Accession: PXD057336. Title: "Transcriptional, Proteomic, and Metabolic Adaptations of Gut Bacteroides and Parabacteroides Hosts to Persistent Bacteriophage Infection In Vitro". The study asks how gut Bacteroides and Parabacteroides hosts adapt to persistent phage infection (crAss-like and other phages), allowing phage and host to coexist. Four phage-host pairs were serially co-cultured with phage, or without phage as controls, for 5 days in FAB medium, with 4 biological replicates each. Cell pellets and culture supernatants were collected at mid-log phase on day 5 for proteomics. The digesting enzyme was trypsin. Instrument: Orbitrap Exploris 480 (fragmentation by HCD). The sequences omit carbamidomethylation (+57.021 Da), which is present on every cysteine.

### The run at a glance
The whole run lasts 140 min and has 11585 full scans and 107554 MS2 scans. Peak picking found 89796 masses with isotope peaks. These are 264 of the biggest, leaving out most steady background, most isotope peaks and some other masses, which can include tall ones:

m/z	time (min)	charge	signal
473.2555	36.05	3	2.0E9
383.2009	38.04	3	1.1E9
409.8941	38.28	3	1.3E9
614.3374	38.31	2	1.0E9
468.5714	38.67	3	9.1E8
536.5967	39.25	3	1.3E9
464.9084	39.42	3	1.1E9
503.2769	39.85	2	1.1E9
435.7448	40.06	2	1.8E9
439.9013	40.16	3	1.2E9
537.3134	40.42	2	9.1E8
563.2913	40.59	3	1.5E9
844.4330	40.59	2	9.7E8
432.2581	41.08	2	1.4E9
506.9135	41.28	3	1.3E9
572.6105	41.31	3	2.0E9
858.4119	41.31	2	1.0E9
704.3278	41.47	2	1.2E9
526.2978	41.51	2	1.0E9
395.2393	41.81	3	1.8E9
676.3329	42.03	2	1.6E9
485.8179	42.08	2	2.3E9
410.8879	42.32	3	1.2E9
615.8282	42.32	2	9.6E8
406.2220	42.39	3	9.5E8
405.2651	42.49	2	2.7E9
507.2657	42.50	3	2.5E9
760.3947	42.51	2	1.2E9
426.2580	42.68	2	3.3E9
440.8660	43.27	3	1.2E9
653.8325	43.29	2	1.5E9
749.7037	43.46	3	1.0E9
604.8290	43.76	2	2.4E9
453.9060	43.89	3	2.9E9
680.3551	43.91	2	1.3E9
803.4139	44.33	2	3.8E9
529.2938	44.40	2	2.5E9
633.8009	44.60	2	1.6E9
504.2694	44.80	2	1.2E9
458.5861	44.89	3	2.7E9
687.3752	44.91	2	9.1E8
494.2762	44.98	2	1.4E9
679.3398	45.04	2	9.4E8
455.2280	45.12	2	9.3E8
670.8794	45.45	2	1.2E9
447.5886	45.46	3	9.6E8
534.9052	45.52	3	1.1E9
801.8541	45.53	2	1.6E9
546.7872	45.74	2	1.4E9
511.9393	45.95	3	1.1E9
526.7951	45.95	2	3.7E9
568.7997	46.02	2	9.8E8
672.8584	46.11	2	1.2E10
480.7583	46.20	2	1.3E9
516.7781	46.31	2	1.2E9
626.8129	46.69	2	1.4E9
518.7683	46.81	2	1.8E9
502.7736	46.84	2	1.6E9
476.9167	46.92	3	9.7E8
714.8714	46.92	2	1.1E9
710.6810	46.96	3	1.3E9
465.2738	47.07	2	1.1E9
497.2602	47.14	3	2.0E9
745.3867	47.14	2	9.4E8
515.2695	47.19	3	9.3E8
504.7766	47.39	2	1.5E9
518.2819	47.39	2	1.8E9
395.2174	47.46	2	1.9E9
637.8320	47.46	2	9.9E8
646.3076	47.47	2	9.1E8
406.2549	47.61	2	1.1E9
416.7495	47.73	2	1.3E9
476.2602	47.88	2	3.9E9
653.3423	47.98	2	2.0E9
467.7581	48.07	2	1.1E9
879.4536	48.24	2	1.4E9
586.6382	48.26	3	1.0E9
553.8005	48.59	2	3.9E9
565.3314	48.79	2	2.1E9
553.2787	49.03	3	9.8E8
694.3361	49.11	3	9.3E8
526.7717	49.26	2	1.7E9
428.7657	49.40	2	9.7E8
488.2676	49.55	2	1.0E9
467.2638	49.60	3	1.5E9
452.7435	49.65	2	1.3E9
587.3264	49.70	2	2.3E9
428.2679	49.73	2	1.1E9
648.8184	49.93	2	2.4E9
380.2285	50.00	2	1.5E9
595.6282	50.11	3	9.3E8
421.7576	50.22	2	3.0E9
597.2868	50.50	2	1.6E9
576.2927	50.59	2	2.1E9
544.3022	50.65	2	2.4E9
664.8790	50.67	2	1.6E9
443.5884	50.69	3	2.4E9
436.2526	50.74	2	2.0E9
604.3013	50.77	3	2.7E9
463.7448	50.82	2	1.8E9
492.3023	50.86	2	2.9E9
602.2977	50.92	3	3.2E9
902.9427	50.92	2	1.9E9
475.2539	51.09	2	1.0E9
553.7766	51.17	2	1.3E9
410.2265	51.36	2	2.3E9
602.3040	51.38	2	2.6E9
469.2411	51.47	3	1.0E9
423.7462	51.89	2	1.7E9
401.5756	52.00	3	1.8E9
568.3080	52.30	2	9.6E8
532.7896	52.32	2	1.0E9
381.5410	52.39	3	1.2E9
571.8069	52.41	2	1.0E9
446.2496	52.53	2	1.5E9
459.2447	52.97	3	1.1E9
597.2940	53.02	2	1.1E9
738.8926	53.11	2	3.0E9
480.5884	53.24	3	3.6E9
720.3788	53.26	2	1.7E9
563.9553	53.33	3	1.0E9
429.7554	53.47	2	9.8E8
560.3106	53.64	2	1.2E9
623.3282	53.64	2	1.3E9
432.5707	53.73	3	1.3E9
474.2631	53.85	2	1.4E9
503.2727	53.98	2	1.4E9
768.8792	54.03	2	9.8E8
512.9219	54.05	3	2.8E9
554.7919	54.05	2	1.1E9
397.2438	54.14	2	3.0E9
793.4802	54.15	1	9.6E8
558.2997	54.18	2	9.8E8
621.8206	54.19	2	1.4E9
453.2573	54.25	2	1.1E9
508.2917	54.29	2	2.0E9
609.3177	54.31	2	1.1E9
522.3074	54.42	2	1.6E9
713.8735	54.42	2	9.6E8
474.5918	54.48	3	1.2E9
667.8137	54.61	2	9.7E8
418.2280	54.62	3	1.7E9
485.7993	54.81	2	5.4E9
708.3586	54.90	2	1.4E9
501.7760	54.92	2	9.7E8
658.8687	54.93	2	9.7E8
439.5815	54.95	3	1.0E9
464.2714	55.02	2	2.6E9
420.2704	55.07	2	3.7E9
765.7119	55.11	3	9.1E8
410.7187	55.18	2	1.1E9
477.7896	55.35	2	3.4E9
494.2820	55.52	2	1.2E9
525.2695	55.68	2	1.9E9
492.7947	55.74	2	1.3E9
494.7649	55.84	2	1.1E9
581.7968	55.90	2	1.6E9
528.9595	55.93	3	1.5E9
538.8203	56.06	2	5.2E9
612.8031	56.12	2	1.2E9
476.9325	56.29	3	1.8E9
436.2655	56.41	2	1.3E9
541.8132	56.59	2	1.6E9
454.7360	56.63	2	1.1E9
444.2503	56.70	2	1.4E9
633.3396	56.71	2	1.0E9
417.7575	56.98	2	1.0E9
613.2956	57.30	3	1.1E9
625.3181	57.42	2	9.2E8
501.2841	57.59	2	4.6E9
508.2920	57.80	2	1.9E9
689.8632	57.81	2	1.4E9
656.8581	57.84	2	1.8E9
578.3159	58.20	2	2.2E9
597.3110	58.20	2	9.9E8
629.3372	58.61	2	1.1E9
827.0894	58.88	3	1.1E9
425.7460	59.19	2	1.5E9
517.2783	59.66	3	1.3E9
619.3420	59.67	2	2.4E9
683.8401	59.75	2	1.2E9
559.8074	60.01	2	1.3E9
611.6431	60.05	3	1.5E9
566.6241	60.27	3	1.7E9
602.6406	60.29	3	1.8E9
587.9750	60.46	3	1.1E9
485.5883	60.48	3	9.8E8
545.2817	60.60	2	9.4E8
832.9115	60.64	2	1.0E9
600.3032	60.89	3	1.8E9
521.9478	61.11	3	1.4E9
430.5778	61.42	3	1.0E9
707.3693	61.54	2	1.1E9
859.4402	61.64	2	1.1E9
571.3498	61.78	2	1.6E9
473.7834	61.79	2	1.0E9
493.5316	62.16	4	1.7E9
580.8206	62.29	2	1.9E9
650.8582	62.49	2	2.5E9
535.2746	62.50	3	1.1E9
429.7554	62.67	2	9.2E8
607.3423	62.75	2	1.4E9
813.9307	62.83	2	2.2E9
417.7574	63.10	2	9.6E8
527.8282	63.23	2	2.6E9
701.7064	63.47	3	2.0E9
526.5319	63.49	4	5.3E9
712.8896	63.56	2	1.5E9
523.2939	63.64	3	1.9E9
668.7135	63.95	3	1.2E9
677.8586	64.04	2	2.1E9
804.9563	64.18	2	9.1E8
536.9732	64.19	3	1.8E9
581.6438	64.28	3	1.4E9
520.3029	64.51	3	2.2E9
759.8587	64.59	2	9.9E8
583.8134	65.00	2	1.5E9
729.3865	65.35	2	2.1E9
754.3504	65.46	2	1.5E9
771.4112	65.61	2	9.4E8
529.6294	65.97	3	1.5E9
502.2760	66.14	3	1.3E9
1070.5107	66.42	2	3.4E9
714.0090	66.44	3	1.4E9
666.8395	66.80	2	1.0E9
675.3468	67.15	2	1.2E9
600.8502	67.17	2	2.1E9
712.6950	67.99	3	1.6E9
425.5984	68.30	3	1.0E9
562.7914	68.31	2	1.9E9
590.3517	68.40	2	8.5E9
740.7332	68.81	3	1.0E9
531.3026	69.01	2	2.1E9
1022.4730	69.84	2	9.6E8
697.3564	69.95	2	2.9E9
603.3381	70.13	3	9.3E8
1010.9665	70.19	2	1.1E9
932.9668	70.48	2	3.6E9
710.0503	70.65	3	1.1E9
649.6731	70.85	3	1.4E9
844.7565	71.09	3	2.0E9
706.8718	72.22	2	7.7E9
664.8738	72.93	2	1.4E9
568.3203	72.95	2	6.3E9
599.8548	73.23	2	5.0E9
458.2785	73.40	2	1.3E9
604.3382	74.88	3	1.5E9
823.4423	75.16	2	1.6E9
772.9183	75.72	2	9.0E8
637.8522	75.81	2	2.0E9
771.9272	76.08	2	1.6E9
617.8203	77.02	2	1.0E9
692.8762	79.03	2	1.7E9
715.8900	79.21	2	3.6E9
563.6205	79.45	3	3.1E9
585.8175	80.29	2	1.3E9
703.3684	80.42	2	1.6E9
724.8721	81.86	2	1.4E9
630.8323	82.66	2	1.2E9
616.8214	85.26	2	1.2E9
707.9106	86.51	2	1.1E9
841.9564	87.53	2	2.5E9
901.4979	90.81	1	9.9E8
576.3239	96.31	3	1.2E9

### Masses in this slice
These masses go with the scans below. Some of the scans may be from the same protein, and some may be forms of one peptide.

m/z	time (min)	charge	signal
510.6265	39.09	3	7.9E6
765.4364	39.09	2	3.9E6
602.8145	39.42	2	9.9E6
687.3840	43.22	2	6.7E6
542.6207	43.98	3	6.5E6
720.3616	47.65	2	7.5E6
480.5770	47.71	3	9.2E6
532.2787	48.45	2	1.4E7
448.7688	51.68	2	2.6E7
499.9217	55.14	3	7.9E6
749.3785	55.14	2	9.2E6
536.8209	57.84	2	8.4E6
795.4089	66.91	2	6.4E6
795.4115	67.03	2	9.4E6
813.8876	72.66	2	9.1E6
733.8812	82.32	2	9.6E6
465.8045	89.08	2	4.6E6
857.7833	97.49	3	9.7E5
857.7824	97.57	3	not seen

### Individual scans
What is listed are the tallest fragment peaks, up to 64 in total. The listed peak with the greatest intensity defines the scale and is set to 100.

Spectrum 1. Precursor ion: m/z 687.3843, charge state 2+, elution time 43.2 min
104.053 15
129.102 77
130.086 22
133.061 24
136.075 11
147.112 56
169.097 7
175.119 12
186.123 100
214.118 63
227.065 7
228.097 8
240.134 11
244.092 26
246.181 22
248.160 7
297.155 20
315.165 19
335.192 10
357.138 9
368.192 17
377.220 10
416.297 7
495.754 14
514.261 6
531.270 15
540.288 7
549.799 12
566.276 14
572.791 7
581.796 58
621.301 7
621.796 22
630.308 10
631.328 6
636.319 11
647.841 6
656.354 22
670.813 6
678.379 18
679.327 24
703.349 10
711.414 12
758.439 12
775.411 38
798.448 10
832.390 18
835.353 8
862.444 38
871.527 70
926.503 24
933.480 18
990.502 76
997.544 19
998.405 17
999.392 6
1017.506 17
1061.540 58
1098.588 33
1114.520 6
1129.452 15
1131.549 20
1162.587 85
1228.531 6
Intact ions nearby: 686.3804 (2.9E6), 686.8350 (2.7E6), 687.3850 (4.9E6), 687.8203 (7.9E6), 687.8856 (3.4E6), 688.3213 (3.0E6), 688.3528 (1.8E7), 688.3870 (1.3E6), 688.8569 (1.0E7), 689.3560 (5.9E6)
Ion assignments: 147.112 is y1 +K; 248.160 is y2 +T; 335.192 is y3 +S; 871.527 is y8; 129.102 is y1-H2O; 130.086 is y1-NH3; 531.270 is y5-NH3; 228.097 is b3-H2O; 357.138 is b4-H2O; 678.379 is p-H2O²⁺
Peptide candidates:
* GTSEKPIINVSTK | 70%
Protein: TonB dependent receptor (BILFYP9_03938, A0A6N2WXY9, Bacteroides intestinalis), if the peptide is right
Likely co-fragmented peptide: NVTAGASPM[Oxidation]DIKR, 2+, precursor 688.35. Ions: 175.119 is y1; 214.118 is b2; 315.165 is b3; 416.297 is y3; 514.261 is b6; 775.411 is y6; 862.444 is y7; 933.480 is y8; 990.502 is y9; 1061.540 is y10; 1162.587 is y11

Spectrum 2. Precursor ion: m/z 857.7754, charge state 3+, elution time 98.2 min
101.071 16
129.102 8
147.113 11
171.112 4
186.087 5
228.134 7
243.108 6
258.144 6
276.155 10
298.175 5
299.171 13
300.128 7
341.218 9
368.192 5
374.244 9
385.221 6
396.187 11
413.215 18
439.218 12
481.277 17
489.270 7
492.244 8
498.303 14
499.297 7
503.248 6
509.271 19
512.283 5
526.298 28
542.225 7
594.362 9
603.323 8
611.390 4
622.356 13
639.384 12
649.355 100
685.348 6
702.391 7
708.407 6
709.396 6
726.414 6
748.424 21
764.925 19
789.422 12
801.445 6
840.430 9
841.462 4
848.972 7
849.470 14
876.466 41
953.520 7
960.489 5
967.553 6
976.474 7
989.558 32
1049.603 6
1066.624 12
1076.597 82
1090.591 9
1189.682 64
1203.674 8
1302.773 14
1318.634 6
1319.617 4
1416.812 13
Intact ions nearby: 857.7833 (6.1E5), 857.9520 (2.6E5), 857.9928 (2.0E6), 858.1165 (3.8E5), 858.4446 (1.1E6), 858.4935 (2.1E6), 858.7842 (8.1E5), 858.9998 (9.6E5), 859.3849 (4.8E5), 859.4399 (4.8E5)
Ion assignments: 489.270 is y4; 603.323 is y5 +N; 702.391 is y6 +V; 789.422 is y7 +S; 876.466 is y8 +S; 1090.591 is y10 +TL; 1203.674 is y11 +L; 499.297 is b5; 685.348 is b7 +GE; 368.192 is b4-H2O; 481.277 is b5-H2O; 101.071 is immonium Q
Peptide candidates:
* IASNLGELANQGAELTLSSVNVNTR | 90%
Protein: TonB dependent receptor (BILFYP9_03938, A0A6N2WXY9, Bacteroides intestinalis)
Likely co-fragmented peptide: LGQNLLSLQVPLYEK, 2+, precursor 857.99. Ions: 147.113 is y1; 171.112 is b2; 276.155 is y2; 299.171 is b3; 413.215 is b4; 439.218 is y3; 526.298 is b5; 639.384 is b6; 649.355 is y5; 726.414 is b7; 748.424 is y6; 1066.624 is b10; 1076.597 is y9; 1189.682 is y10; 1302.773 is y11; 1416.812 is y12

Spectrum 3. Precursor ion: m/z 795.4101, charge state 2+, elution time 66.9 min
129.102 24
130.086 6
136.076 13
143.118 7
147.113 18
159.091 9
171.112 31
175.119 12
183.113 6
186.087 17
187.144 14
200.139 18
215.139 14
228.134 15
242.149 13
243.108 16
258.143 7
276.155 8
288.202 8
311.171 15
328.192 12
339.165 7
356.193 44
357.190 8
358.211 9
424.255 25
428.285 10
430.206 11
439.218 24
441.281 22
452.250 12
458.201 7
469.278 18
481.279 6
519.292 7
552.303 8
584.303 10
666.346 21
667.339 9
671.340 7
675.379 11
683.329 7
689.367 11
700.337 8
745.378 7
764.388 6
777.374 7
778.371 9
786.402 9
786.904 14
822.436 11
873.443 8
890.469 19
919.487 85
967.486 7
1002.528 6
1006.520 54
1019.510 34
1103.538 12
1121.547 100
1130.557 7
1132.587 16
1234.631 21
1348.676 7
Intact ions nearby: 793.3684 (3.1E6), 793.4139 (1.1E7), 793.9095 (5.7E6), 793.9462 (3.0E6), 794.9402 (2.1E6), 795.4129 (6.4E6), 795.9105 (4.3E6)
Ion assignments: 147.113 is y1 +K; 276.155 is y2 +E; 439.218 is y3 +Y; 552.303 is y4 +I; 666.346 is y5 +N; 822.436 is y7 +GV; 919.487 is y8 +P; 1006.520 is y9 +S; 1121.547 is y10 +D; 1234.631 is y11 +I; 1348.676 is y12 +N; 171.112 is b2 +LG; 242.149 is b3 +A; 356.193 is b4 +N; 469.278 is b5 +I; 584.303 is b6 +D; 671.340 is b7 +S; 129.102 is y1-H2O; 130.086 is y1-NH3; 258.143 is y2-H2O; 1103.538 is y10-H2O; 339.165 is b4-NH3; 452.250 is b5-NH3; 143.118 is a2; 441.281 is a5; 786.402 is p-H2O²⁺; 786.904 is p-NH3²⁺; 186.087 is internal AN; 200.139 is internal NI-CO; 228.134 is internal NI; 243.108 is internal GAN; 481.279 is internal PGVNI; 136.076 is immonium Y
Peptide candidates:
* LGANIDSPGVNIYEK | 99%
Protein: TonB dependent receptor (BILFYP9_03938, A0A6N2WXY9, Bacteroides intestinalis)
Likely co-fragmented peptide: VGDWIESQGVSGTVR, 2+, precursor 795.40. Ions: 175.119 is y1; 458.201 is b4; 519.292 is y5; 675.379 is y7; 890.469 is y9; 1019.510 is y10; 1132.587 is y11

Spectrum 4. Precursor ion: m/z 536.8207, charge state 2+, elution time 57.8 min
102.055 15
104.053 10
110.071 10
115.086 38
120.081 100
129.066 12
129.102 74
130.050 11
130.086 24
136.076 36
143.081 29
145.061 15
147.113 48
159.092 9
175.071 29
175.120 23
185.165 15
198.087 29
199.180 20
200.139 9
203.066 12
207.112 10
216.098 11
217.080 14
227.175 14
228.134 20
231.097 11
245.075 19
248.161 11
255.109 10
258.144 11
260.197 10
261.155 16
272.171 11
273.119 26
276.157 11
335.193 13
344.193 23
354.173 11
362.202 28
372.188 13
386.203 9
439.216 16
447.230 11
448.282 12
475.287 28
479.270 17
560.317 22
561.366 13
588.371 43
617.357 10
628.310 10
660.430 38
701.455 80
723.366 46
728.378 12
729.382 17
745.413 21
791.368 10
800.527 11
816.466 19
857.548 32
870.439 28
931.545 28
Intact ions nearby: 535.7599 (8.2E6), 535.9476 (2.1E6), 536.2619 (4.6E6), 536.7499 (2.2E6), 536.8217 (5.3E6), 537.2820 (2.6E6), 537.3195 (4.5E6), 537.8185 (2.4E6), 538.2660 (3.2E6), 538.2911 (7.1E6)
Ion assignments: 147.113 is y1 +K; 248.161 is y2 +T; 362.202 is y3 +N; 475.287 is y4 +I; 588.371 is y5 +L; 701.455 is y6 +I; 800.527 is y7 +V; 857.548 is y8 +G; 145.061 is b2 +GS; 216.098 is b3 +A; 273.119 is b4 +G; 372.188 is b5 +V; 129.102 is y1-H2O; 130.086 is y1-NH3; 344.193 is y3-H2O; 198.087 is b3-H2O; 255.109 is b4-H2O; 354.173 is b5-H2O; 228.134 is internal AGV
Peptide candidates:
* GSAGVILINTK | 99%
Protein: TonB dependent receptor (BILFYP9_03938, A0A6N2WXY9, Bacteroides intestinalis)

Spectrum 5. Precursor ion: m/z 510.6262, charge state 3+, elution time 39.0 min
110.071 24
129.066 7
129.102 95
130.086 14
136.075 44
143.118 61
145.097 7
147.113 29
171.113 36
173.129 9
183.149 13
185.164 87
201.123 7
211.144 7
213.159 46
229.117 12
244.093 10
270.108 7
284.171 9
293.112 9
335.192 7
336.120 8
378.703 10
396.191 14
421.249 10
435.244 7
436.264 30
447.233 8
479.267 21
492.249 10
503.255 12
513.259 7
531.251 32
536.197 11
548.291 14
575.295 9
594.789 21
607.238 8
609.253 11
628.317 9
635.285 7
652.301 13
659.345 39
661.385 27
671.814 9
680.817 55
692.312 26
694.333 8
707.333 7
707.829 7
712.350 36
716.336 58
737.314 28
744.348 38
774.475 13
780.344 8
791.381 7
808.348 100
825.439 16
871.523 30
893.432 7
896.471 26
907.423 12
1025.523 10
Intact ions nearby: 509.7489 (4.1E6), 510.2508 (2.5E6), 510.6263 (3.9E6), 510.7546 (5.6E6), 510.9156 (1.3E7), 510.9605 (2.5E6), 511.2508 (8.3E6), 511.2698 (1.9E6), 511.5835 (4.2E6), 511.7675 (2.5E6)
Ion assignments: 147.113 is y1 +K; 335.192 is y3 +ST; 661.385 is y6 +INV; 774.475 is y7 +I; 871.523 is y8 +P; 436.264 is y8²⁺; 531.251 is b5; 659.345 is b6 +K; 378.703 is b7²⁺ +P; 435.244 is b8²⁺ +I; 129.102 is y1-H2O; 130.086 is y1-NH3; 503.255 is a5
Peptide candidates:
* RGTSEKPIINVSTK | 90%
Protein: TonB dependent receptor (BILFYP9_03938, A0A6N2WXY9, Bacteroides intestinalis)
Likely co-fragmented peptide: VAGDYEAIHQYHK, 3+, precursor 510.92. Ions: 171.113 is b2; 284.171 is y2; 447.233 is y3; 575.295 is y4; 712.350 is y5; 825.439 is y6; 896.471 is y7

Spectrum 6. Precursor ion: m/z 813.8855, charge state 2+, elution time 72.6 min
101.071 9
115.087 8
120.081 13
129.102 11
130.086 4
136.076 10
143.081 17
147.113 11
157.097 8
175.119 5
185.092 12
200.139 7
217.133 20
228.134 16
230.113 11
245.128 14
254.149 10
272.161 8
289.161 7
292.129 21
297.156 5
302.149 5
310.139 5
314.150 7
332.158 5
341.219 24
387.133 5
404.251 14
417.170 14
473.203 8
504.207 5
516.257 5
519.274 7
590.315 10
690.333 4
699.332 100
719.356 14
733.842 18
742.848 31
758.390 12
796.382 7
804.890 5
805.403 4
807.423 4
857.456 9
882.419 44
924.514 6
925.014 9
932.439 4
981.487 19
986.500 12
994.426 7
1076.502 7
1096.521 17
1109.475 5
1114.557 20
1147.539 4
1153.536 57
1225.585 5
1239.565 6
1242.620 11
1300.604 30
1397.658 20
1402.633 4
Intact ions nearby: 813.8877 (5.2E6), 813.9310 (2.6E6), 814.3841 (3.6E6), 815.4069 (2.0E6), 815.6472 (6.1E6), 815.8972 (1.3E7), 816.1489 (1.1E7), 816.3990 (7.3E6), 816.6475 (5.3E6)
Ion assignments: 147.113 is y1 +K; 404.251 is y4 +GSI; 519.274 is y5 +D; 590.315 is y6 +A; 719.356 is y7 +E; 882.419 is y8 +Y; 981.487 is y9 +V; 1096.521 is y10 +D; 1153.536 is y11 +G; 1300.604 is y12 +F; 1397.658 is y13 +P; 699.332 is y13²⁺; 742.848 is y14²⁺ +S; 143.081 is b2 +AA; 230.113 is b3 +S; 129.102 is y1-H2O; 130.086 is y1-NH3; 690.333 is y13-H2O²⁺; 733.842 is y14-H2O²⁺; 115.087 is a2; 157.097 is internal SP-CO; 185.092 is internal SP; 217.133 is internal PF-CO; 245.128 is internal PF; 302.149 is internal PFG; 314.150 is internal SPF-H2O; 332.158 is internal SPF; 120.081 is immonium F; 136.076 is immonium Y
Peptide candidates:
* AASPFGDVYEADGSIK | 99%
Protein: TonB dependent receptor (BILFYP9_03938, A0A6N2WXY9, Bacteroides intestinalis)

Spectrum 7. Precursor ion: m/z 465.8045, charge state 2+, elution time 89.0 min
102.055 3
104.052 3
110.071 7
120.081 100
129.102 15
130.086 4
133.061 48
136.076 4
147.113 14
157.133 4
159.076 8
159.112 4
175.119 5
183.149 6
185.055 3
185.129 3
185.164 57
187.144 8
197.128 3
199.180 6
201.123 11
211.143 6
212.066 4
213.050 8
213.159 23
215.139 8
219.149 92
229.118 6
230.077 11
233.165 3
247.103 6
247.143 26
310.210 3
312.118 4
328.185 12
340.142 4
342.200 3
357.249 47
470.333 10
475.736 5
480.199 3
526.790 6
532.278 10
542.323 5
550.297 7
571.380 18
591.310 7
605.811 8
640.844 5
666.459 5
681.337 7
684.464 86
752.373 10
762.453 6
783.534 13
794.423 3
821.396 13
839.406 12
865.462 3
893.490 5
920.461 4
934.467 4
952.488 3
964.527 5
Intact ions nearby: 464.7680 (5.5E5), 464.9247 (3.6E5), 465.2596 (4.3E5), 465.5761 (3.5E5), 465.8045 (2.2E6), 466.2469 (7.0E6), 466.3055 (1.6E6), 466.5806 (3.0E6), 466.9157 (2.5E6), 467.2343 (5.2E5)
Ion assignments: 147.113 is y1 +K; 357.249 is y3 +PI; 470.333 is y4 +L; 571.380 is y5 +T; 684.464 is y6 +L; 783.534 is y7 +V; 247.143 is b2 +FV; 129.102 is y1-H2O; 130.086 is y1-NH3; 666.459 is y6-H2O; 219.149 is a2; 183.149 is internal LP-CO; 187.144 is internal LT-CO; 197.128 is internal LT-H2O; 211.143 is internal LP; 215.139 is internal LT; 120.081 is immonium F
Peptide candidates:
* FVLTLPIK | 99%
Protein: histidine kinase (DWX27_19785, A0AAQ0LJX0, Bacteroides intestinalis)
Likely co-fragmented peptide: VLDLIAHMASVNN, 3+, precursor 466.25. Ions: 133.061 is y1; 213.159 is b2; 247.103 is y2; 328.185 is b3; 762.453 is b7; 893.490 is b8; 964.527 is b9

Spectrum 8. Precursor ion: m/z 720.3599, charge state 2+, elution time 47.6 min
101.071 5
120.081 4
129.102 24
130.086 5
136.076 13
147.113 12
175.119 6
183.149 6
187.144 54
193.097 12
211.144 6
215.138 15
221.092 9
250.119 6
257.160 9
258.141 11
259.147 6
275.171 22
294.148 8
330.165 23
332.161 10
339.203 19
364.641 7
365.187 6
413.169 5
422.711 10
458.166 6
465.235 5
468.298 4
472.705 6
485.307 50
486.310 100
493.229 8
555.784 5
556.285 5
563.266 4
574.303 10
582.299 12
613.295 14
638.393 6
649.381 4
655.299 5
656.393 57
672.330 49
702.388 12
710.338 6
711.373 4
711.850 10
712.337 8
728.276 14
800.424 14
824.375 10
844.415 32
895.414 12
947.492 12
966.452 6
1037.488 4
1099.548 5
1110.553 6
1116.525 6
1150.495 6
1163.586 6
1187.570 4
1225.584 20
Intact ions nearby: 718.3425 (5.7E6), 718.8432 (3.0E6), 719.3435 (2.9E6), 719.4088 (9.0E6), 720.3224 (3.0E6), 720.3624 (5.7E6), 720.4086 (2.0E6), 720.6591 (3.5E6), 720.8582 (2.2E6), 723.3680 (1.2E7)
Ion assignments: 147.113 is y1 +K; 275.171 is y2 +Q; 672.330 is y6; 800.424 is y7 +K; 947.492 is y8 +F; 1110.553 is y9 +Y; 555.784 is y9²⁺; 1225.584 is y10 +D; 613.295 is y10²⁺; 215.138 is b2 +TI; 330.165 is b3 +D; 493.229 is b4 +Y; 1037.488 is b9; 129.102 is y1-H2O; 130.086 is y1-NH3; 257.160 is y2-H2O; 655.299 is y6-NH3; 187.144 is a2; 465.235 is a4; 711.850 is p-NH3²⁺; 101.071 is immonium Q; 120.081 is immonium F; 136.076 is immonium Y; 556.285 is y9²⁺ M+1
Peptide candidates:
* TIDYFKPGDQQK | 99%
Protein: TonB dependent receptor (BILFYP9_03938, A0A6N2WXY9, Bacteroides intestinalis)
Likely co-fragmented peptide: M[Oxidation]NSHQNPFAGNTPQDVTER, 3+, precursor 720.32. Ions: 175.119 is y1; 728.276 is b6; 844.415 is y7; 1116.525 is y10; 1187.570 is y11

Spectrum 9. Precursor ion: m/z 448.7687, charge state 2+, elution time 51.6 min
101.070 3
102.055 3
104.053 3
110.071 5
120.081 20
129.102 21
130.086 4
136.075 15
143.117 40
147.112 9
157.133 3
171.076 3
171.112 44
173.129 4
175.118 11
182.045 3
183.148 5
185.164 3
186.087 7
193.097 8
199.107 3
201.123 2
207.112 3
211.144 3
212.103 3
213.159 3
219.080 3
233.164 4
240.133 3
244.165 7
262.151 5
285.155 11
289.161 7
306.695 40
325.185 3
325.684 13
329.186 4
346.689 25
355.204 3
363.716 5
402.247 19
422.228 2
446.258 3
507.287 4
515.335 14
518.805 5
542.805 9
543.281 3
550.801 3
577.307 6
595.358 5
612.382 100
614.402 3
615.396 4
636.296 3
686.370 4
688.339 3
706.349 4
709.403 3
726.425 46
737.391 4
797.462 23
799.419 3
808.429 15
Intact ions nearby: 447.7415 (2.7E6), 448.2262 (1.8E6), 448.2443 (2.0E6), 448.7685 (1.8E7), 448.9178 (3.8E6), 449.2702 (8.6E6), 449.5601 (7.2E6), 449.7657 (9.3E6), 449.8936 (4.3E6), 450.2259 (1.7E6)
Ion assignments: 175.118 is y1 +R; 289.161 is y2 +N; 402.247 is y3 +L; 612.382 is y5 +PL; 306.695 is y5²⁺; 726.425 is y6 +N; 363.716 is y6²⁺; 797.462 is y7 +A; 171.112 is b2 +VA; 285.155 is b3 +N; 595.358 is y5-NH3; 709.403 is y6-NH3; 355.204 is y6-NH3²⁺; 143.117 is a2; 183.148 is internal PL-CO; 186.087 is internal AN; 211.144 is internal PL; 212.103 is internal NP; 325.185 is internal NPL
Peptide candidates:
* VANPLLNR | 99%
Protein: TonB dependent receptor (BILFYP9_03938, A0A6N2WXY9, Bacteroides intestinalis)

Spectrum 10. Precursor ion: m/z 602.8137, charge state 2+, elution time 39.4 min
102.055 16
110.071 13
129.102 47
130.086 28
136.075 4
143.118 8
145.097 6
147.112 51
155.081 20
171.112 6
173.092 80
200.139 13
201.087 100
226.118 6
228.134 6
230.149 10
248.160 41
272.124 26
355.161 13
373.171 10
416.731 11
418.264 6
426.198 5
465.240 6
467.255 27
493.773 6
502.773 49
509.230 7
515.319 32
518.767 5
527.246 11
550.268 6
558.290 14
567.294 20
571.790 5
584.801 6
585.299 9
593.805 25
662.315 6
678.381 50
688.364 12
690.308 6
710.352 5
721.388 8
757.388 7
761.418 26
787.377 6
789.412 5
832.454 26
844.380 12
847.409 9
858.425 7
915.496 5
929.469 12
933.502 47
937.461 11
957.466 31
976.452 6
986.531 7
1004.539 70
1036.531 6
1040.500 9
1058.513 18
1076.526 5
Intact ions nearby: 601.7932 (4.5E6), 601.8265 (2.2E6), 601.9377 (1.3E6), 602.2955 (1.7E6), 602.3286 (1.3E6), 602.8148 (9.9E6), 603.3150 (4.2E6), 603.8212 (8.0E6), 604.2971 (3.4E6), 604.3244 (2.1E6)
Ion assignments: 147.112 is y1 +K; 248.160 is y2 +T; 832.454 is y7; 416.731 is y7²⁺; 1076.526 is y9 +DE; 373.171 is b3 +KDE; 844.380 is b7; 957.466 is b8 +I; 1058.513 is b9 +T; 129.102 is y1-H2O; 130.086 is y1-NH3; 230.149 is y2-H2O; 226.118 is b2-H2O; 355.161 is b3-H2O; 1040.500 is b9-H2O; 929.469 is a8; 593.805 is p-H2O²⁺; 102.055 is immonium E
Peptide candidates:
* KDEGIDWITK | 45%
* KDGEIDWITK | 25%
The peaks leave doubt about the order of one residue pair.

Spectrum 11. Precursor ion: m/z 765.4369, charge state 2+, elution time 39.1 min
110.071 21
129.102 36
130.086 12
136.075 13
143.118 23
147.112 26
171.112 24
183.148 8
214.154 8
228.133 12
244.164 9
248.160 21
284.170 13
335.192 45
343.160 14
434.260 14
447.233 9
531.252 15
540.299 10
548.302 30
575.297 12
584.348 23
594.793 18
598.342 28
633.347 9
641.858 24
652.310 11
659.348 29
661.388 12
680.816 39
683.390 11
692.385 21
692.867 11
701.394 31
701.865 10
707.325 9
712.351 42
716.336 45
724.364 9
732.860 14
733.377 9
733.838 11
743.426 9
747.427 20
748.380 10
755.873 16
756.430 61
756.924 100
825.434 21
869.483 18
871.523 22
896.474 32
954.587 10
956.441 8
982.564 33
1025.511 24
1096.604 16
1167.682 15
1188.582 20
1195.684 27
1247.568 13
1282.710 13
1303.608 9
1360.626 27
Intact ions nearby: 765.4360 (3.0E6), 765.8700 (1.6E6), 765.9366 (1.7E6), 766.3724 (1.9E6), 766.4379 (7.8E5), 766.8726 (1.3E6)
Same neutral mass as scan 5, in a different charge state and at about the same time. Shared peaks include that scan's b5, b6, y1, y3, y6 and y8.
Ion assignments: 147.112 is y1 +K; 248.160 is y2 +T; 335.192 is y3 +S; 434.260 is y4 +V; 548.302 is y5 +N; 661.388 is y6 +I; 871.523 is y8 +PI; 531.252 is b5; 659.348 is b6 +K; 869.483 is b8 +PI; 982.564 is b9 +I; 1096.604 is b10 +N; 1195.684 is b11 +V; 598.342 is b11²⁺; 1282.710 is b12 +S; 641.858 is b12²⁺; 692.385 is b13²⁺ +T; 129.102 is y1-H2O; 130.086 is y1-NH3; 540.299 is b10-NH3²⁺; 633.347 is b12-NH3²⁺; 1167.682 is a11; 756.430 is p-H2O²⁺; 756.924 is p-NH3²⁺
Peptide candidates:
* RGTSEKPIINVSTK | 99%
Protein: TonB dependent receptor (BILFYP9_03938, A0A6N2WXY9, Bacteroides intestinalis)
Likely co-fragmented peptide: VAGDYEAIHQYHK, 2+, precursor 765.87. Ions: 171.112 is b2; 228.133 is b3; 284.170 is y2; 343.160 is b4; 447.233 is y3; 712.351 is y5; 825.434 is y6; 896.474 is y7; 956.441 is b9; 1025.511 is y8; 1188.582 is y9; 1247.568 is b11; 1303.608 is y10; 1360.626 is y11

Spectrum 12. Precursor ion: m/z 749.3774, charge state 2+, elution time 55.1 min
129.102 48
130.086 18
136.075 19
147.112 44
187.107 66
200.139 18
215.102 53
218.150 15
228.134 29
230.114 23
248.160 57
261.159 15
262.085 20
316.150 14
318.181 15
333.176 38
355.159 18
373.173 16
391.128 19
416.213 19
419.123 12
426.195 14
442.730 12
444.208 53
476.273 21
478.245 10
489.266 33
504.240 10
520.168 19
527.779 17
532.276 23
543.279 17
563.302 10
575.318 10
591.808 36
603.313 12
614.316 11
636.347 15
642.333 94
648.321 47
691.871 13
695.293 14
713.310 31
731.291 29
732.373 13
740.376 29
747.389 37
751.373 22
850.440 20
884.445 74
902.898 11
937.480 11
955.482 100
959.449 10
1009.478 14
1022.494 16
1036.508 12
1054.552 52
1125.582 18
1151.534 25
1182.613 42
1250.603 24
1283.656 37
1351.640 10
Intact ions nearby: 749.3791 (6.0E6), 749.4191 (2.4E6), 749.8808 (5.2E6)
Ion assignments: 147.112 is y1 +K; 248.160 is y2 +T; 476.273 is y4 +EV; 648.321 is y6 +GD; 747.389 is y7 +V; 884.445 is y8 +H; 442.730 is y8²⁺; 955.482 is y9 +A; 478.245 is y9²⁺; 1054.552 is y10 +V; 527.779 is y10²⁺; 1125.582 is y11 +A; 563.302 is y11²⁺; 1182.613 is y12 +G; 591.808 is y12²⁺; 1283.656 is y13 +T; 642.333 is y13²⁺; 691.871 is y14²⁺ +V; 215.102 is b2 +DV; 316.150 is b3 +T; 373.173 is b4 +G; 444.208 is b5 +A; 543.279 is b6 +V; 614.316 is b7 +A; 751.373 is b8 +H; 850.440 is b9 +V; 1022.494 is b11 +GD; 1151.534 is b12 +E; 1250.603 is b13 +V; 1351.640 is b14 +T; 129.102 is y1-H2O; 130.086 is y1-NH3; 937.480 is y9-H2O; 355.159 is b4-H2O; 426.195 is b5-H2O; 187.107 is a2; 416.213 is a5; 740.376 is p-H2O²⁺; 228.134 is internal GAV; 230.114 is internal TGA
Peptide candidates:
* DVTGAVAHVGDEVTK | 99%
Protein: TonB dependent receptor (BILFYP9_03938, A0A6N2WXY9, Bacteroides intestinalis)

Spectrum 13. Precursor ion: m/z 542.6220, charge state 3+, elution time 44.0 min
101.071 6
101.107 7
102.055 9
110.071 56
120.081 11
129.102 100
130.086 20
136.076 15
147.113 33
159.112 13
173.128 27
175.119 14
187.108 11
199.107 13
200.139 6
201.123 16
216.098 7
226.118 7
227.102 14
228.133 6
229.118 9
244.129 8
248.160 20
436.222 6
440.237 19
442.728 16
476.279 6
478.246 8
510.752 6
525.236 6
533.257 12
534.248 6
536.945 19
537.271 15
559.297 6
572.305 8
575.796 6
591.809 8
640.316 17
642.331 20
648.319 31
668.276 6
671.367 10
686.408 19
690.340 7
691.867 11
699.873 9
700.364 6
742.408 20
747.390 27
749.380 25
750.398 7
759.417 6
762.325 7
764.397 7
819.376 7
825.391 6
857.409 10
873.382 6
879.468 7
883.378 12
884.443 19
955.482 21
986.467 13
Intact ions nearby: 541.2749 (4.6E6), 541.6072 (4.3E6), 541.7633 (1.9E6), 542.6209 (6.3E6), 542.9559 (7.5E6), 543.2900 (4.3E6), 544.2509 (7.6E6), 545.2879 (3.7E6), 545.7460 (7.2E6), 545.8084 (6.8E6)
Relative to scan 12, the neutral mass is about 128.10 Da heavier. The peaks in common include scan 12's y7, y8, y8²⁺, y9, y9²⁺, y12²⁺, y13²⁺ and y14²⁺. Moved by the same mass: scan 12's b5 to 572.305 (b6 here), b6 to 671.367 (b7 here), b7 to 742.408 (b8 here), b8 to 879.468 (b9 here).
Ion assignments: 147.113 is y1 +K; 248.160 is y2 +T; 648.319 is y6; 747.390 is y7 +V; 884.443 is y8 +H; 442.728 is y8²⁺; 955.482 is y9 +A; 478.246 is y9²⁺; 591.809 is y12²⁺ +GAV; 642.331 is y13²⁺ +T; 691.867 is y14²⁺ +V; 749.380 is y15²⁺ +D; 244.129 is b2 +KD; 572.305 is b6; 671.367 is b7 +V; 742.408 is b8 +A; 879.468 is b9 +H; 440.237 is b9²⁺; 575.796 is b12²⁺ +VGD; 640.316 is b13²⁺ +E; 129.102 is y1-H2O; 130.086 is y1-NH3; 226.118 is b2-H2O; 227.102 is b2-NH3; 101.107 is a1; 536.945 is p-NH3³⁺; 173.128 is internal VT-CO; 201.123 is internal VT; 228.133 is internal GAV; 229.118 is internal EV; 102.055 is immonium E; 110.071 is immonium H
Peptide candidates:
* KDVTGAVAHVGDEVTK | 99%
Protein: TonB dependent receptor (BILFYP9_03938, A0A6N2WXY9, Bacteroides intestinalis)

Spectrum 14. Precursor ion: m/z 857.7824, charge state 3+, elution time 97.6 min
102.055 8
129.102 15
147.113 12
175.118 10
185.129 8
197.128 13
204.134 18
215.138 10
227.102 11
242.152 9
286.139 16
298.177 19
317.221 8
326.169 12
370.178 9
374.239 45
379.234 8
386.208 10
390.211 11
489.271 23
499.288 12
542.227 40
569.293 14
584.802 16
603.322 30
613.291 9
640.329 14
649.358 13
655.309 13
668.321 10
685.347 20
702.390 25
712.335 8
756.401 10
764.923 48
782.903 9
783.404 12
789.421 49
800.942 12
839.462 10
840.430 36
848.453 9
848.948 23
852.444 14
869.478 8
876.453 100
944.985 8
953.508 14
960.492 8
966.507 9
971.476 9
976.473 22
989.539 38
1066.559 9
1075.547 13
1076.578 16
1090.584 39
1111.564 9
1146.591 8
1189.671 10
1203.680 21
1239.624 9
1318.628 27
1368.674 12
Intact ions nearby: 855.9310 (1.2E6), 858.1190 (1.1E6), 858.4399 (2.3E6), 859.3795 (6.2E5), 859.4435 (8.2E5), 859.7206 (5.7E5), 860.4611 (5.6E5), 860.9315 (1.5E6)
The same precursor as scan 2. Shared peaks include that scan's b7, y4, y5, y6, y7, y8, y10 and y11.
Ion assignments: 175.118 is y1 +R; 390.211 is y3 +NT; 489.271 is y4 +V; 603.322 is y5 +N; 702.390 is y6 +V; 789.421 is y7 +S; 876.453 is y8 +S; 989.539 is y9 +L; 1090.584 is y10 +T; 1203.680 is y11 +L; 185.129 is b2 +IA; 386.208 is b4 +SN; 499.288 is b5 +L; 685.347 is b7 +GE; 869.478 is b9 +LA; 1111.564 is b11 +NQ; 1239.624 is b13 +GA; 1368.674 is b14 +E; 668.321 is b7-NH3; 852.444 is b9-NH3; 197.128 is internal LT-H2O; 215.138 is internal LT; 102.055 is immonium E
Peptide candidates:
* IASNLGELANQGAELTLSSVNVNTR | 99%
Protein: TonB dependent receptor (BILFYP9_03938, A0A6N2WXY9, Bacteroides intestinalis)

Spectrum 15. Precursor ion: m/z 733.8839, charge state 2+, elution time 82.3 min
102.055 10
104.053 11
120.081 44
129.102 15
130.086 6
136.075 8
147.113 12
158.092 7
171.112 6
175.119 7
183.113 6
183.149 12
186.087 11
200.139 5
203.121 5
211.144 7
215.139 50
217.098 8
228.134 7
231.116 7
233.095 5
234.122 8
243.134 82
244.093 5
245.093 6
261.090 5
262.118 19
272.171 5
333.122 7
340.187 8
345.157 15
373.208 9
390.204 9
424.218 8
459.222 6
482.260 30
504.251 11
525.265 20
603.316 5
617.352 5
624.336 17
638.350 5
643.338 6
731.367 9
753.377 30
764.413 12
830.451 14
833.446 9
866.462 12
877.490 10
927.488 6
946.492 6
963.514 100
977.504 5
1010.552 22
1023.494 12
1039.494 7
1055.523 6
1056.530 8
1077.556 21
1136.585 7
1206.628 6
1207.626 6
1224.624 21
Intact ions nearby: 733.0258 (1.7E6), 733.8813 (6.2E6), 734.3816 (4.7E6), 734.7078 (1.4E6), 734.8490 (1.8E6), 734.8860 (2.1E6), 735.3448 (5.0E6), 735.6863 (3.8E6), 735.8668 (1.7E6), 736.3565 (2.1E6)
Ion assignments: 147.113 is y1 +K; 424.218 is y3 +NY; 525.265 is y4 +T; 624.336 is y5 +V; 753.377 is y6 +E; 866.462 is y7 +I; 963.514 is y8 +P; 482.260 is y8²⁺; 1077.556 is y9 +N; 1224.624 is y10 +F; 243.134 is b2 +LE; 390.204 is b3 +F; 129.102 is y1-H2O; 130.086 is y1-NH3; 946.492 is y8-NH3; 215.139 is a2; 183.149 is internal PI-CO; 211.144 is internal PI; 234.122 is internal FN-CO; 262.118 is internal FN; 340.187 is internal PIE; 102.055 is immonium E; 120.081 is immonium F; 136.075 is immonium Y
Peptide candidates:
* LEFNPIEVTNYK | 90%
Protein: TonB dependent receptor (BILFYP9_03938, A0A6N2WXY9, Bacteroides intestinalis)

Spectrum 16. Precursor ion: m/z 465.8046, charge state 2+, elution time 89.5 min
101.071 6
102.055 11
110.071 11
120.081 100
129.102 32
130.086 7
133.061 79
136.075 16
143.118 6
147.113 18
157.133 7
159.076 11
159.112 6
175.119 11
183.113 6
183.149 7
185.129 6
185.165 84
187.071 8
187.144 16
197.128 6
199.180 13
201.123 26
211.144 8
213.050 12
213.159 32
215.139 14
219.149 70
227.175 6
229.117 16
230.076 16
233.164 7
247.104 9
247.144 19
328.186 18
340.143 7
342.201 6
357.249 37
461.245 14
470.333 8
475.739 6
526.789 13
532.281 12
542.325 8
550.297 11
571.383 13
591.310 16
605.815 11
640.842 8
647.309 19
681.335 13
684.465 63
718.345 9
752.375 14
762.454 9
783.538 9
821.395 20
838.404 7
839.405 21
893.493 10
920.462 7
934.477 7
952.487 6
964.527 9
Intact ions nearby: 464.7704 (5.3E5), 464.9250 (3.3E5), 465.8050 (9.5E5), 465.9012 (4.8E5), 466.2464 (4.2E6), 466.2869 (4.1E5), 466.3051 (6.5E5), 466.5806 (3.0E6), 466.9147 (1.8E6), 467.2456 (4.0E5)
The same precursor as scan 7 and at about the same time. Recurring here: scan 7's b2, y1, y3, y4, y5, y6 and y7.
Ion assignments: 147.113 is y1 +K; 357.249 is y3 +PI; 470.333 is y4 +L; 571.383 is y5 +T; 684.465 is y6 +L; 783.538 is y7 +V; 247.144 is b2 +FV; 129.102 is y1-H2O; 130.086 is y1-NH3; 219.149 is a2; 120.081 is immonium F
Peptide candidates:
* FVLTLPIK | 99%
Protein: histidine kinase (DWX27_19785, A0AAQ0LJX0, Bacteroides intestinalis)
Likely co-fragmented peptide: VLDLIAHMASVNN, 3+, precursor 466.25. Ions: 133.061 is y1; 213.159 is b2; 247.104 is y2; 328.186 is b3; 762.454 is b7; 893.493 is b8; 964.527 is b9

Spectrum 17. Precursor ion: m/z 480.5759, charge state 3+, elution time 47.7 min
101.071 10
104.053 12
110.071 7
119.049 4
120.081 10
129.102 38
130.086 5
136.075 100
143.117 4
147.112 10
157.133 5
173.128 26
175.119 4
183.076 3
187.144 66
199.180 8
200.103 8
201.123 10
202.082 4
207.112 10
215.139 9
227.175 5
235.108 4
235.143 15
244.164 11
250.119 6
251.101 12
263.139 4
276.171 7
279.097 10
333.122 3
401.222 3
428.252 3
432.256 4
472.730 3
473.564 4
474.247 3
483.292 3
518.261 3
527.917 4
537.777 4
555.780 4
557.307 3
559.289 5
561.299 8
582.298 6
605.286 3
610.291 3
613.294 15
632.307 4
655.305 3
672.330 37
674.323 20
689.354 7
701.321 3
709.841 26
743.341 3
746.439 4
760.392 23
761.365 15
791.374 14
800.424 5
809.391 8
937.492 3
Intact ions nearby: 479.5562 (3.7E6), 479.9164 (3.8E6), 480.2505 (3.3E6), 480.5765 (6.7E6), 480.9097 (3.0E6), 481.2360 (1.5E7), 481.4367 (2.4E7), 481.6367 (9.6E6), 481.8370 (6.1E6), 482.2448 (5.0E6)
The same neutral mass as scan 8, in a different charge state and at about the same time. Shared peaks include scan 8's b2, y1, y6, y7, y9²⁺ and y10²⁺.
Ion assignments: 147.112 is y1 +K; 518.261 is y4 +DQQ; 672.330 is y6 +PG; 800.424 is y7 +K; 474.247 is y8²⁺ +F; 555.780 is y9²⁺ +Y; 613.294 is y10²⁺ +D; 215.139 is b2 +TI; 129.102 is y1-H2O; 130.086 is y1-NH3; 655.305 is y6-NH3; 187.144 is a2; 101.071 is immonium Q; 120.081 is immonium F; 136.075 is immonium Y
Peptide candidates:
* TIDYFKPGDQQK | 99%
Protein: TonB dependent receptor (BILFYP9_03938, A0A6N2WXY9, Bacteroides intestinalis)

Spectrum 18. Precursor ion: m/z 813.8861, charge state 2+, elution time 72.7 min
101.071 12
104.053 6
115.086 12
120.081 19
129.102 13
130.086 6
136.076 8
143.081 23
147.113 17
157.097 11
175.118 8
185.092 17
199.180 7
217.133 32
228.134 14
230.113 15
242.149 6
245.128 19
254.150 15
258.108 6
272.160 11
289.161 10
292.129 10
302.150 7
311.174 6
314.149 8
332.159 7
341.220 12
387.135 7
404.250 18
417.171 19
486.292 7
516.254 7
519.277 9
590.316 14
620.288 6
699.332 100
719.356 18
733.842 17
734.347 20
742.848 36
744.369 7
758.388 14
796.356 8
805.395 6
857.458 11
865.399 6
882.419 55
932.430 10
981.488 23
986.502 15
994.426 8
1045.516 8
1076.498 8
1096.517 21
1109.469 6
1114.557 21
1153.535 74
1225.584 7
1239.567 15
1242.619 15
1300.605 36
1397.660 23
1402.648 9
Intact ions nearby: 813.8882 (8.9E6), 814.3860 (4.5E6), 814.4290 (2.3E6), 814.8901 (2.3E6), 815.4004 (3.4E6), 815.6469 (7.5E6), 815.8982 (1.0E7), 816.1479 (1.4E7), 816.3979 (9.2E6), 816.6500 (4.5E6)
Same precursor as scan 6 and at about the same time. The peaks in common include that scan's y8, y9, y10, y11, y12, y13, y13²⁺ and y14²⁺.
Ion assignments: 147.113 is y1 +K; 404.250 is y4 +GSI; 519.277 is y5 +D; 590.316 is y6 +A; 719.356 is y7 +E; 882.419 is y8 +Y; 981.488 is y9 +V; 1096.517 is y10 +D; 1153.535 is y11 +G; 1300.605 is y12 +F; 1397.660 is y13 +P; 699.332 is y13²⁺; 742.848 is y14²⁺ +S; 143.081 is b2 +AA; 230.113 is b3 +S; 129.102 is y1-H2O; 130.086 is y1-NH3; 865.399 is y8-NH3; 733.842 is y14-H2O²⁺; 115.086 is a2; 157.097 is internal SP-CO; 185.092 is internal SP; 217.133 is internal PF-CO; 245.128 is internal PF; 302.150 is internal PFG; 314.149 is internal SPF-H2O; 332.159 is internal SPF; 120.081 is immonium F; 136.076 is immonium Y; 734.347 is y14-H2O²⁺ M+1
Peptide candidates:
* AASPFGDVYEADGSIK | 99%
Protein: TonB dependent receptor (BILFYP9_03938, A0A6N2WXY9, Bacteroides intestinalis)

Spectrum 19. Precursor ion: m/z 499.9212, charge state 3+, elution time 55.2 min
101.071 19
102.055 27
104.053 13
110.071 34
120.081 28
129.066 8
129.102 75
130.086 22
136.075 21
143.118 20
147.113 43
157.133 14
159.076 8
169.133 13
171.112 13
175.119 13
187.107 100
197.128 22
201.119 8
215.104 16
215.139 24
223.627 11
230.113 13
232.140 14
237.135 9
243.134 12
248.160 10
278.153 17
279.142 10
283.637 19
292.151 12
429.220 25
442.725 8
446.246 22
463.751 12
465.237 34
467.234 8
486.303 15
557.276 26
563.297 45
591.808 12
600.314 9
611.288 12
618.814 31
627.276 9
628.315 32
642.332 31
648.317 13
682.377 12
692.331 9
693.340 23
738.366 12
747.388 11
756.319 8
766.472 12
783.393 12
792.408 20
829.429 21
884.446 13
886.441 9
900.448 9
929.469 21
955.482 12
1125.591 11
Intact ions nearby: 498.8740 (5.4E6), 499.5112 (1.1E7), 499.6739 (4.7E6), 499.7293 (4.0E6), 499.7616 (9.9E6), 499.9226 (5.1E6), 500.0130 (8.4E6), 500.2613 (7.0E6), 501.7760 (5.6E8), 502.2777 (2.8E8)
Same neutral mass as scan 12, at another charge and at about the same time. Recurring here: that scan's y7, y8, y8²⁺, y9, y11, y11²⁺, y12²⁺ and y13²⁺.
Ion assignments: 147.113 is y1 +K; 248.160 is y2 +T; 648.317 is y6; 747.388 is y7 +V; 884.446 is y8 +H; 442.725 is y8²⁺; 955.482 is y9 +A; 1125.591 is y11 +AV; 563.297 is y11²⁺; 591.808 is y12²⁺ +G; 642.332 is y13²⁺ +T; 215.104 is b2 +DV; 129.102 is y1-H2O; 130.086 is y1-NH3; 187.107 is a2; 230.113 is internal TGA; 102.055 is immonium E; 110.071 is immonium H
Peptide candidates:
* DVTGAVAHVGDEVTK | 99%
Protein: TonB dependent receptor (BILFYP9_03938, A0A6N2WXY9, Bacteroides intestinalis)
Likely co-fragmented peptide: SRGQQAIEPVHVMQGVMK, 4+, precursor 499.51. Ions: 278.153 is y2; 429.220 is b4; 557.276 is b5; 628.315 is b6; 693.340 is y6; 792.408 is y7; 929.469 is y8

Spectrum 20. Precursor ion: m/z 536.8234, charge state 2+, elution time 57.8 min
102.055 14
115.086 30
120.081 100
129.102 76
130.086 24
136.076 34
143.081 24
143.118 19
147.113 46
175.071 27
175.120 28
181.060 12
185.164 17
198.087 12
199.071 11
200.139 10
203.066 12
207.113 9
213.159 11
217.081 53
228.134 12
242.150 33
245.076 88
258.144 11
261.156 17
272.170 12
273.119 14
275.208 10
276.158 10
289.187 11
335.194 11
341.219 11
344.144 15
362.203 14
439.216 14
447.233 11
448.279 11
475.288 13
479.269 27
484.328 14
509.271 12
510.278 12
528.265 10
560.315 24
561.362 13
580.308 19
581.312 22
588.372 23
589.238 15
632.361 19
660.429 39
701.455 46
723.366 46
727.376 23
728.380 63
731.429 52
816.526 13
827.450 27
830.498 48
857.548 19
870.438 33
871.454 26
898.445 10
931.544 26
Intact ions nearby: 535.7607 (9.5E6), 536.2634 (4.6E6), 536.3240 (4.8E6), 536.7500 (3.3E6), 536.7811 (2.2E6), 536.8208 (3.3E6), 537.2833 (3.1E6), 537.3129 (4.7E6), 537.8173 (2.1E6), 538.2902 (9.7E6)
The same precursor as scan 4 and at about the same time. Recurring here: that scan's b4, y1, y3, y4, y5, y6 and y8.
Ion assignments: 147.113 is y1 +K; 362.203 is y3 +NT; 475.288 is y4 +I; 588.372 is y5 +L; 701.455 is y6 +I; 857.548 is y8 +GV; 273.119 is b4; 129.102 is y1-H2O; 130.086 is y1-NH3; 198.087 is b3-H2O
Peptide candidates:
* GSAGVILINTK | 90%
Protein: TonB dependent receptor (BILFYP9_03938, A0A6N2WXY9, Bacteroides intestinalis)
Likely co-fragmented peptide: DEVFAGYAAK, 2+, precursor 535.76. Ions: 245.076 is b2; 289.187 is y3; 344.144 is b3; 509.271 is y5; 580.308 is y6; 727.376 is y7

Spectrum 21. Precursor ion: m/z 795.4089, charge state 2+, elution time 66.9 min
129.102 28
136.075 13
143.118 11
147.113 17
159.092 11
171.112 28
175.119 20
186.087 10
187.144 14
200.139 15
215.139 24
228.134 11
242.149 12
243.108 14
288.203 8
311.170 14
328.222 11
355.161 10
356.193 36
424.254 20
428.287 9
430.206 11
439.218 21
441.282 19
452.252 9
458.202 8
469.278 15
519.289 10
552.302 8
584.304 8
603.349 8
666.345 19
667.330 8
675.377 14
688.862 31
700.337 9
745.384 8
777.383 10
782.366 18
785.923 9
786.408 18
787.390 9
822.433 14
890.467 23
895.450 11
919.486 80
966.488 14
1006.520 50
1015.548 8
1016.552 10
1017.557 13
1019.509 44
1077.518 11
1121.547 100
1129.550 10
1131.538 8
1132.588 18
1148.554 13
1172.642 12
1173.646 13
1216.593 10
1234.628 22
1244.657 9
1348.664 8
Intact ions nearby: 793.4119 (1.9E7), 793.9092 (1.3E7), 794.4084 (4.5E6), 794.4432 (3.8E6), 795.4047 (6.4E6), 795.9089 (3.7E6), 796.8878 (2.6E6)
The same precursor as scan 3 and at about the same time. Recurring here: scan 3's y4, y5, y7, y8, y9, y10, y11 and y12.
Ion assignments: 147.113 is y1 +K; 439.218 is y3 +YE; 552.302 is y4 +I; 666.345 is y5 +N; 822.433 is y7 +GV; 919.486 is y8 +P; 1006.520 is y9 +S; 1121.547 is y10 +D; 1234.628 is y11 +I; 1348.664 is y12 +N; 171.112 is b2 +LG; 242.149 is b3 +A; 356.193 is b4 +N; 469.278 is b5 +I; 584.304 is b6 +D; 129.102 is y1-H2O; 452.252 is b5-NH3; 143.118 is a2; 441.282 is a5; 786.408 is p-H2O²⁺; 186.087 is internal AN; 200.139 is internal NI-CO; 228.134 is internal NI; 243.108 is internal GAN; 136.075 is immonium Y
Peptide candidates:
* LGANIDSPGVNIYEK | 99%
Protein: TonB dependent receptor (BILFYP9_03938, A0A6N2WXY9, Bacteroides intestinalis)
Likely co-fragmented peptide: VGDWIESQGVSGTVR, 2+, precursor 795.40. Ions: 175.119 is y1; 458.202 is b4; 519.289 is y5; 675.377 is y7; 890.467 is y9; 1019.509 is y10; 1132.588 is y11

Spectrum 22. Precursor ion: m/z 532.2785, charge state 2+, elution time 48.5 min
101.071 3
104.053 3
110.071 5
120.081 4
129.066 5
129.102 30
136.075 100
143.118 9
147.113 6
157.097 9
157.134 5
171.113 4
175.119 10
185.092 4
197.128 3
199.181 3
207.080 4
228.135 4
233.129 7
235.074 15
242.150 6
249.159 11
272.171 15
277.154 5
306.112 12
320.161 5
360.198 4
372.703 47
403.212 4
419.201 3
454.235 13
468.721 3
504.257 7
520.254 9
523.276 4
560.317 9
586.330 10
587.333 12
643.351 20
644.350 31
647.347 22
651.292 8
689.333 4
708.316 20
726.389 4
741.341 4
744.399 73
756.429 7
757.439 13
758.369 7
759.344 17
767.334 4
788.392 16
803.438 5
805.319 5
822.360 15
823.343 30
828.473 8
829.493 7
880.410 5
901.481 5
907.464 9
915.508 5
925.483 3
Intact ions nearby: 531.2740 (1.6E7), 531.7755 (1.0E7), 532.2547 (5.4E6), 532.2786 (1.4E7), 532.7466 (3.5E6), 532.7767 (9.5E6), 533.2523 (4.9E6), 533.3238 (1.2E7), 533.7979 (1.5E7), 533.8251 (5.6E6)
Ion assignments: 175.119 is y1 +R; 360.198 is y3 +AN; 560.317 is y5 +SL; 647.347 is y6 +S; 744.399 is y7 +P; 372.703 is y7²⁺; 907.464 is y8 +Y; 454.235 is y8²⁺; 157.097 is b2 +GV; 320.161 is b3 +Y; 726.389 is y7-H2O; 129.102 is a2; 523.276 is p-H2O²⁺; 185.092 is internal PS; 136.075 is immonium Y
Peptide candidates:
* GVYPSSLANR | 99%
Protein: TonB dependent receptor (BILFYP9_03938, A0A6N2WXY9, Bacteroides intestinalis)
Likely co-fragmented peptide: AGLNGMTM[Oxidation]PR, 2+, precursor 532.25. Ions: 129.066 is b2; 242.150 is b3; 272.171 is y2; 520.254 is y4; 651.292 is y5; 708.316 is y6; 822.360 is y7

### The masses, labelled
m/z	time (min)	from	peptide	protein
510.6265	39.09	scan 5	RGTSEKPIINVSTK	TonB dependent receptor (A0A6N2WXY9)
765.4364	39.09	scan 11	RGTSEKPIINVSTK	TonB dependent receptor (A0A6N2WXY9)
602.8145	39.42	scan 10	KDEGIDWITK (only a guess)	-
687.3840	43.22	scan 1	GTSEKPIINVSTK (uncertain)	TonB dependent receptor (A0A6N2WXY9), if the peptide is right
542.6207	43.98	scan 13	KDVTGAVAHVGDEVTK	TonB dependent receptor (A0A6N2WXY9)
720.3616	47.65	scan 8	TIDYFKPGDQQK	TonB dependent receptor (A0A6N2WXY9)
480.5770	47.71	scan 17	TIDYFKPGDQQK	TonB dependent receptor (A0A6N2WXY9)
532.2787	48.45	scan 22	GVYPSSLANR	TonB dependent receptor (A0A6N2WXY9)
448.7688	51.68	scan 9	VANPLLNR	TonB dependent receptor (A0A6N2WXY9)
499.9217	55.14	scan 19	DVTGAVAHVGDEVTK	TonB dependent receptor (A0A6N2WXY9)
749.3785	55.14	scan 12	DVTGAVAHVGDEVTK	TonB dependent receptor (A0A6N2WXY9)
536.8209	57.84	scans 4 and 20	GSAGVILINTK	TonB dependent receptor (A0A6N2WXY9)
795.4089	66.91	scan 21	LGANIDSPGVNIYEK	TonB dependent receptor (A0A6N2WXY9)
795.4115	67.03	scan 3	LGANIDSPGVNIYEK	TonB dependent receptor (A0A6N2WXY9)
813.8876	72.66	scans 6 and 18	AASPFGDVYEADGSIK	TonB dependent receptor (A0A6N2WXY9)
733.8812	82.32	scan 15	LEFNPIEVTNYK	TonB dependent receptor (A0A6N2WXY9)
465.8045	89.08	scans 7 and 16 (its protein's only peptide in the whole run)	FVLTLPIK	histidine kinase (A0AAQ0LJX0) (rests on one peptide)
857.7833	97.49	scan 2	IASNLGELANQGAELTLSSVNVNTR	TonB dependent receptor (A0A6N2WXY9)
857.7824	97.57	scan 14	IASNLGELANQGAELTLSSVNVNTR	TonB dependent receptor (A0A6N2WXY9)

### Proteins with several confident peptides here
- Scans 2, 3, 4, 5, 6, 8, 9, 11, 12, 13, 14, 15, 17, 18, 19, 20, 21 and 22: 11 peptides of TonB dependent receptor (BILFYP9_03938, A0A6N2WXY9, Bacteroides intestinalis). These scans cover residues 127-142, 229-253, 281-292, 331-342, 435-450, 459-466, 702-711, 763-787 and 960-974 of its 1040 residues. Scan 1 may belong here too.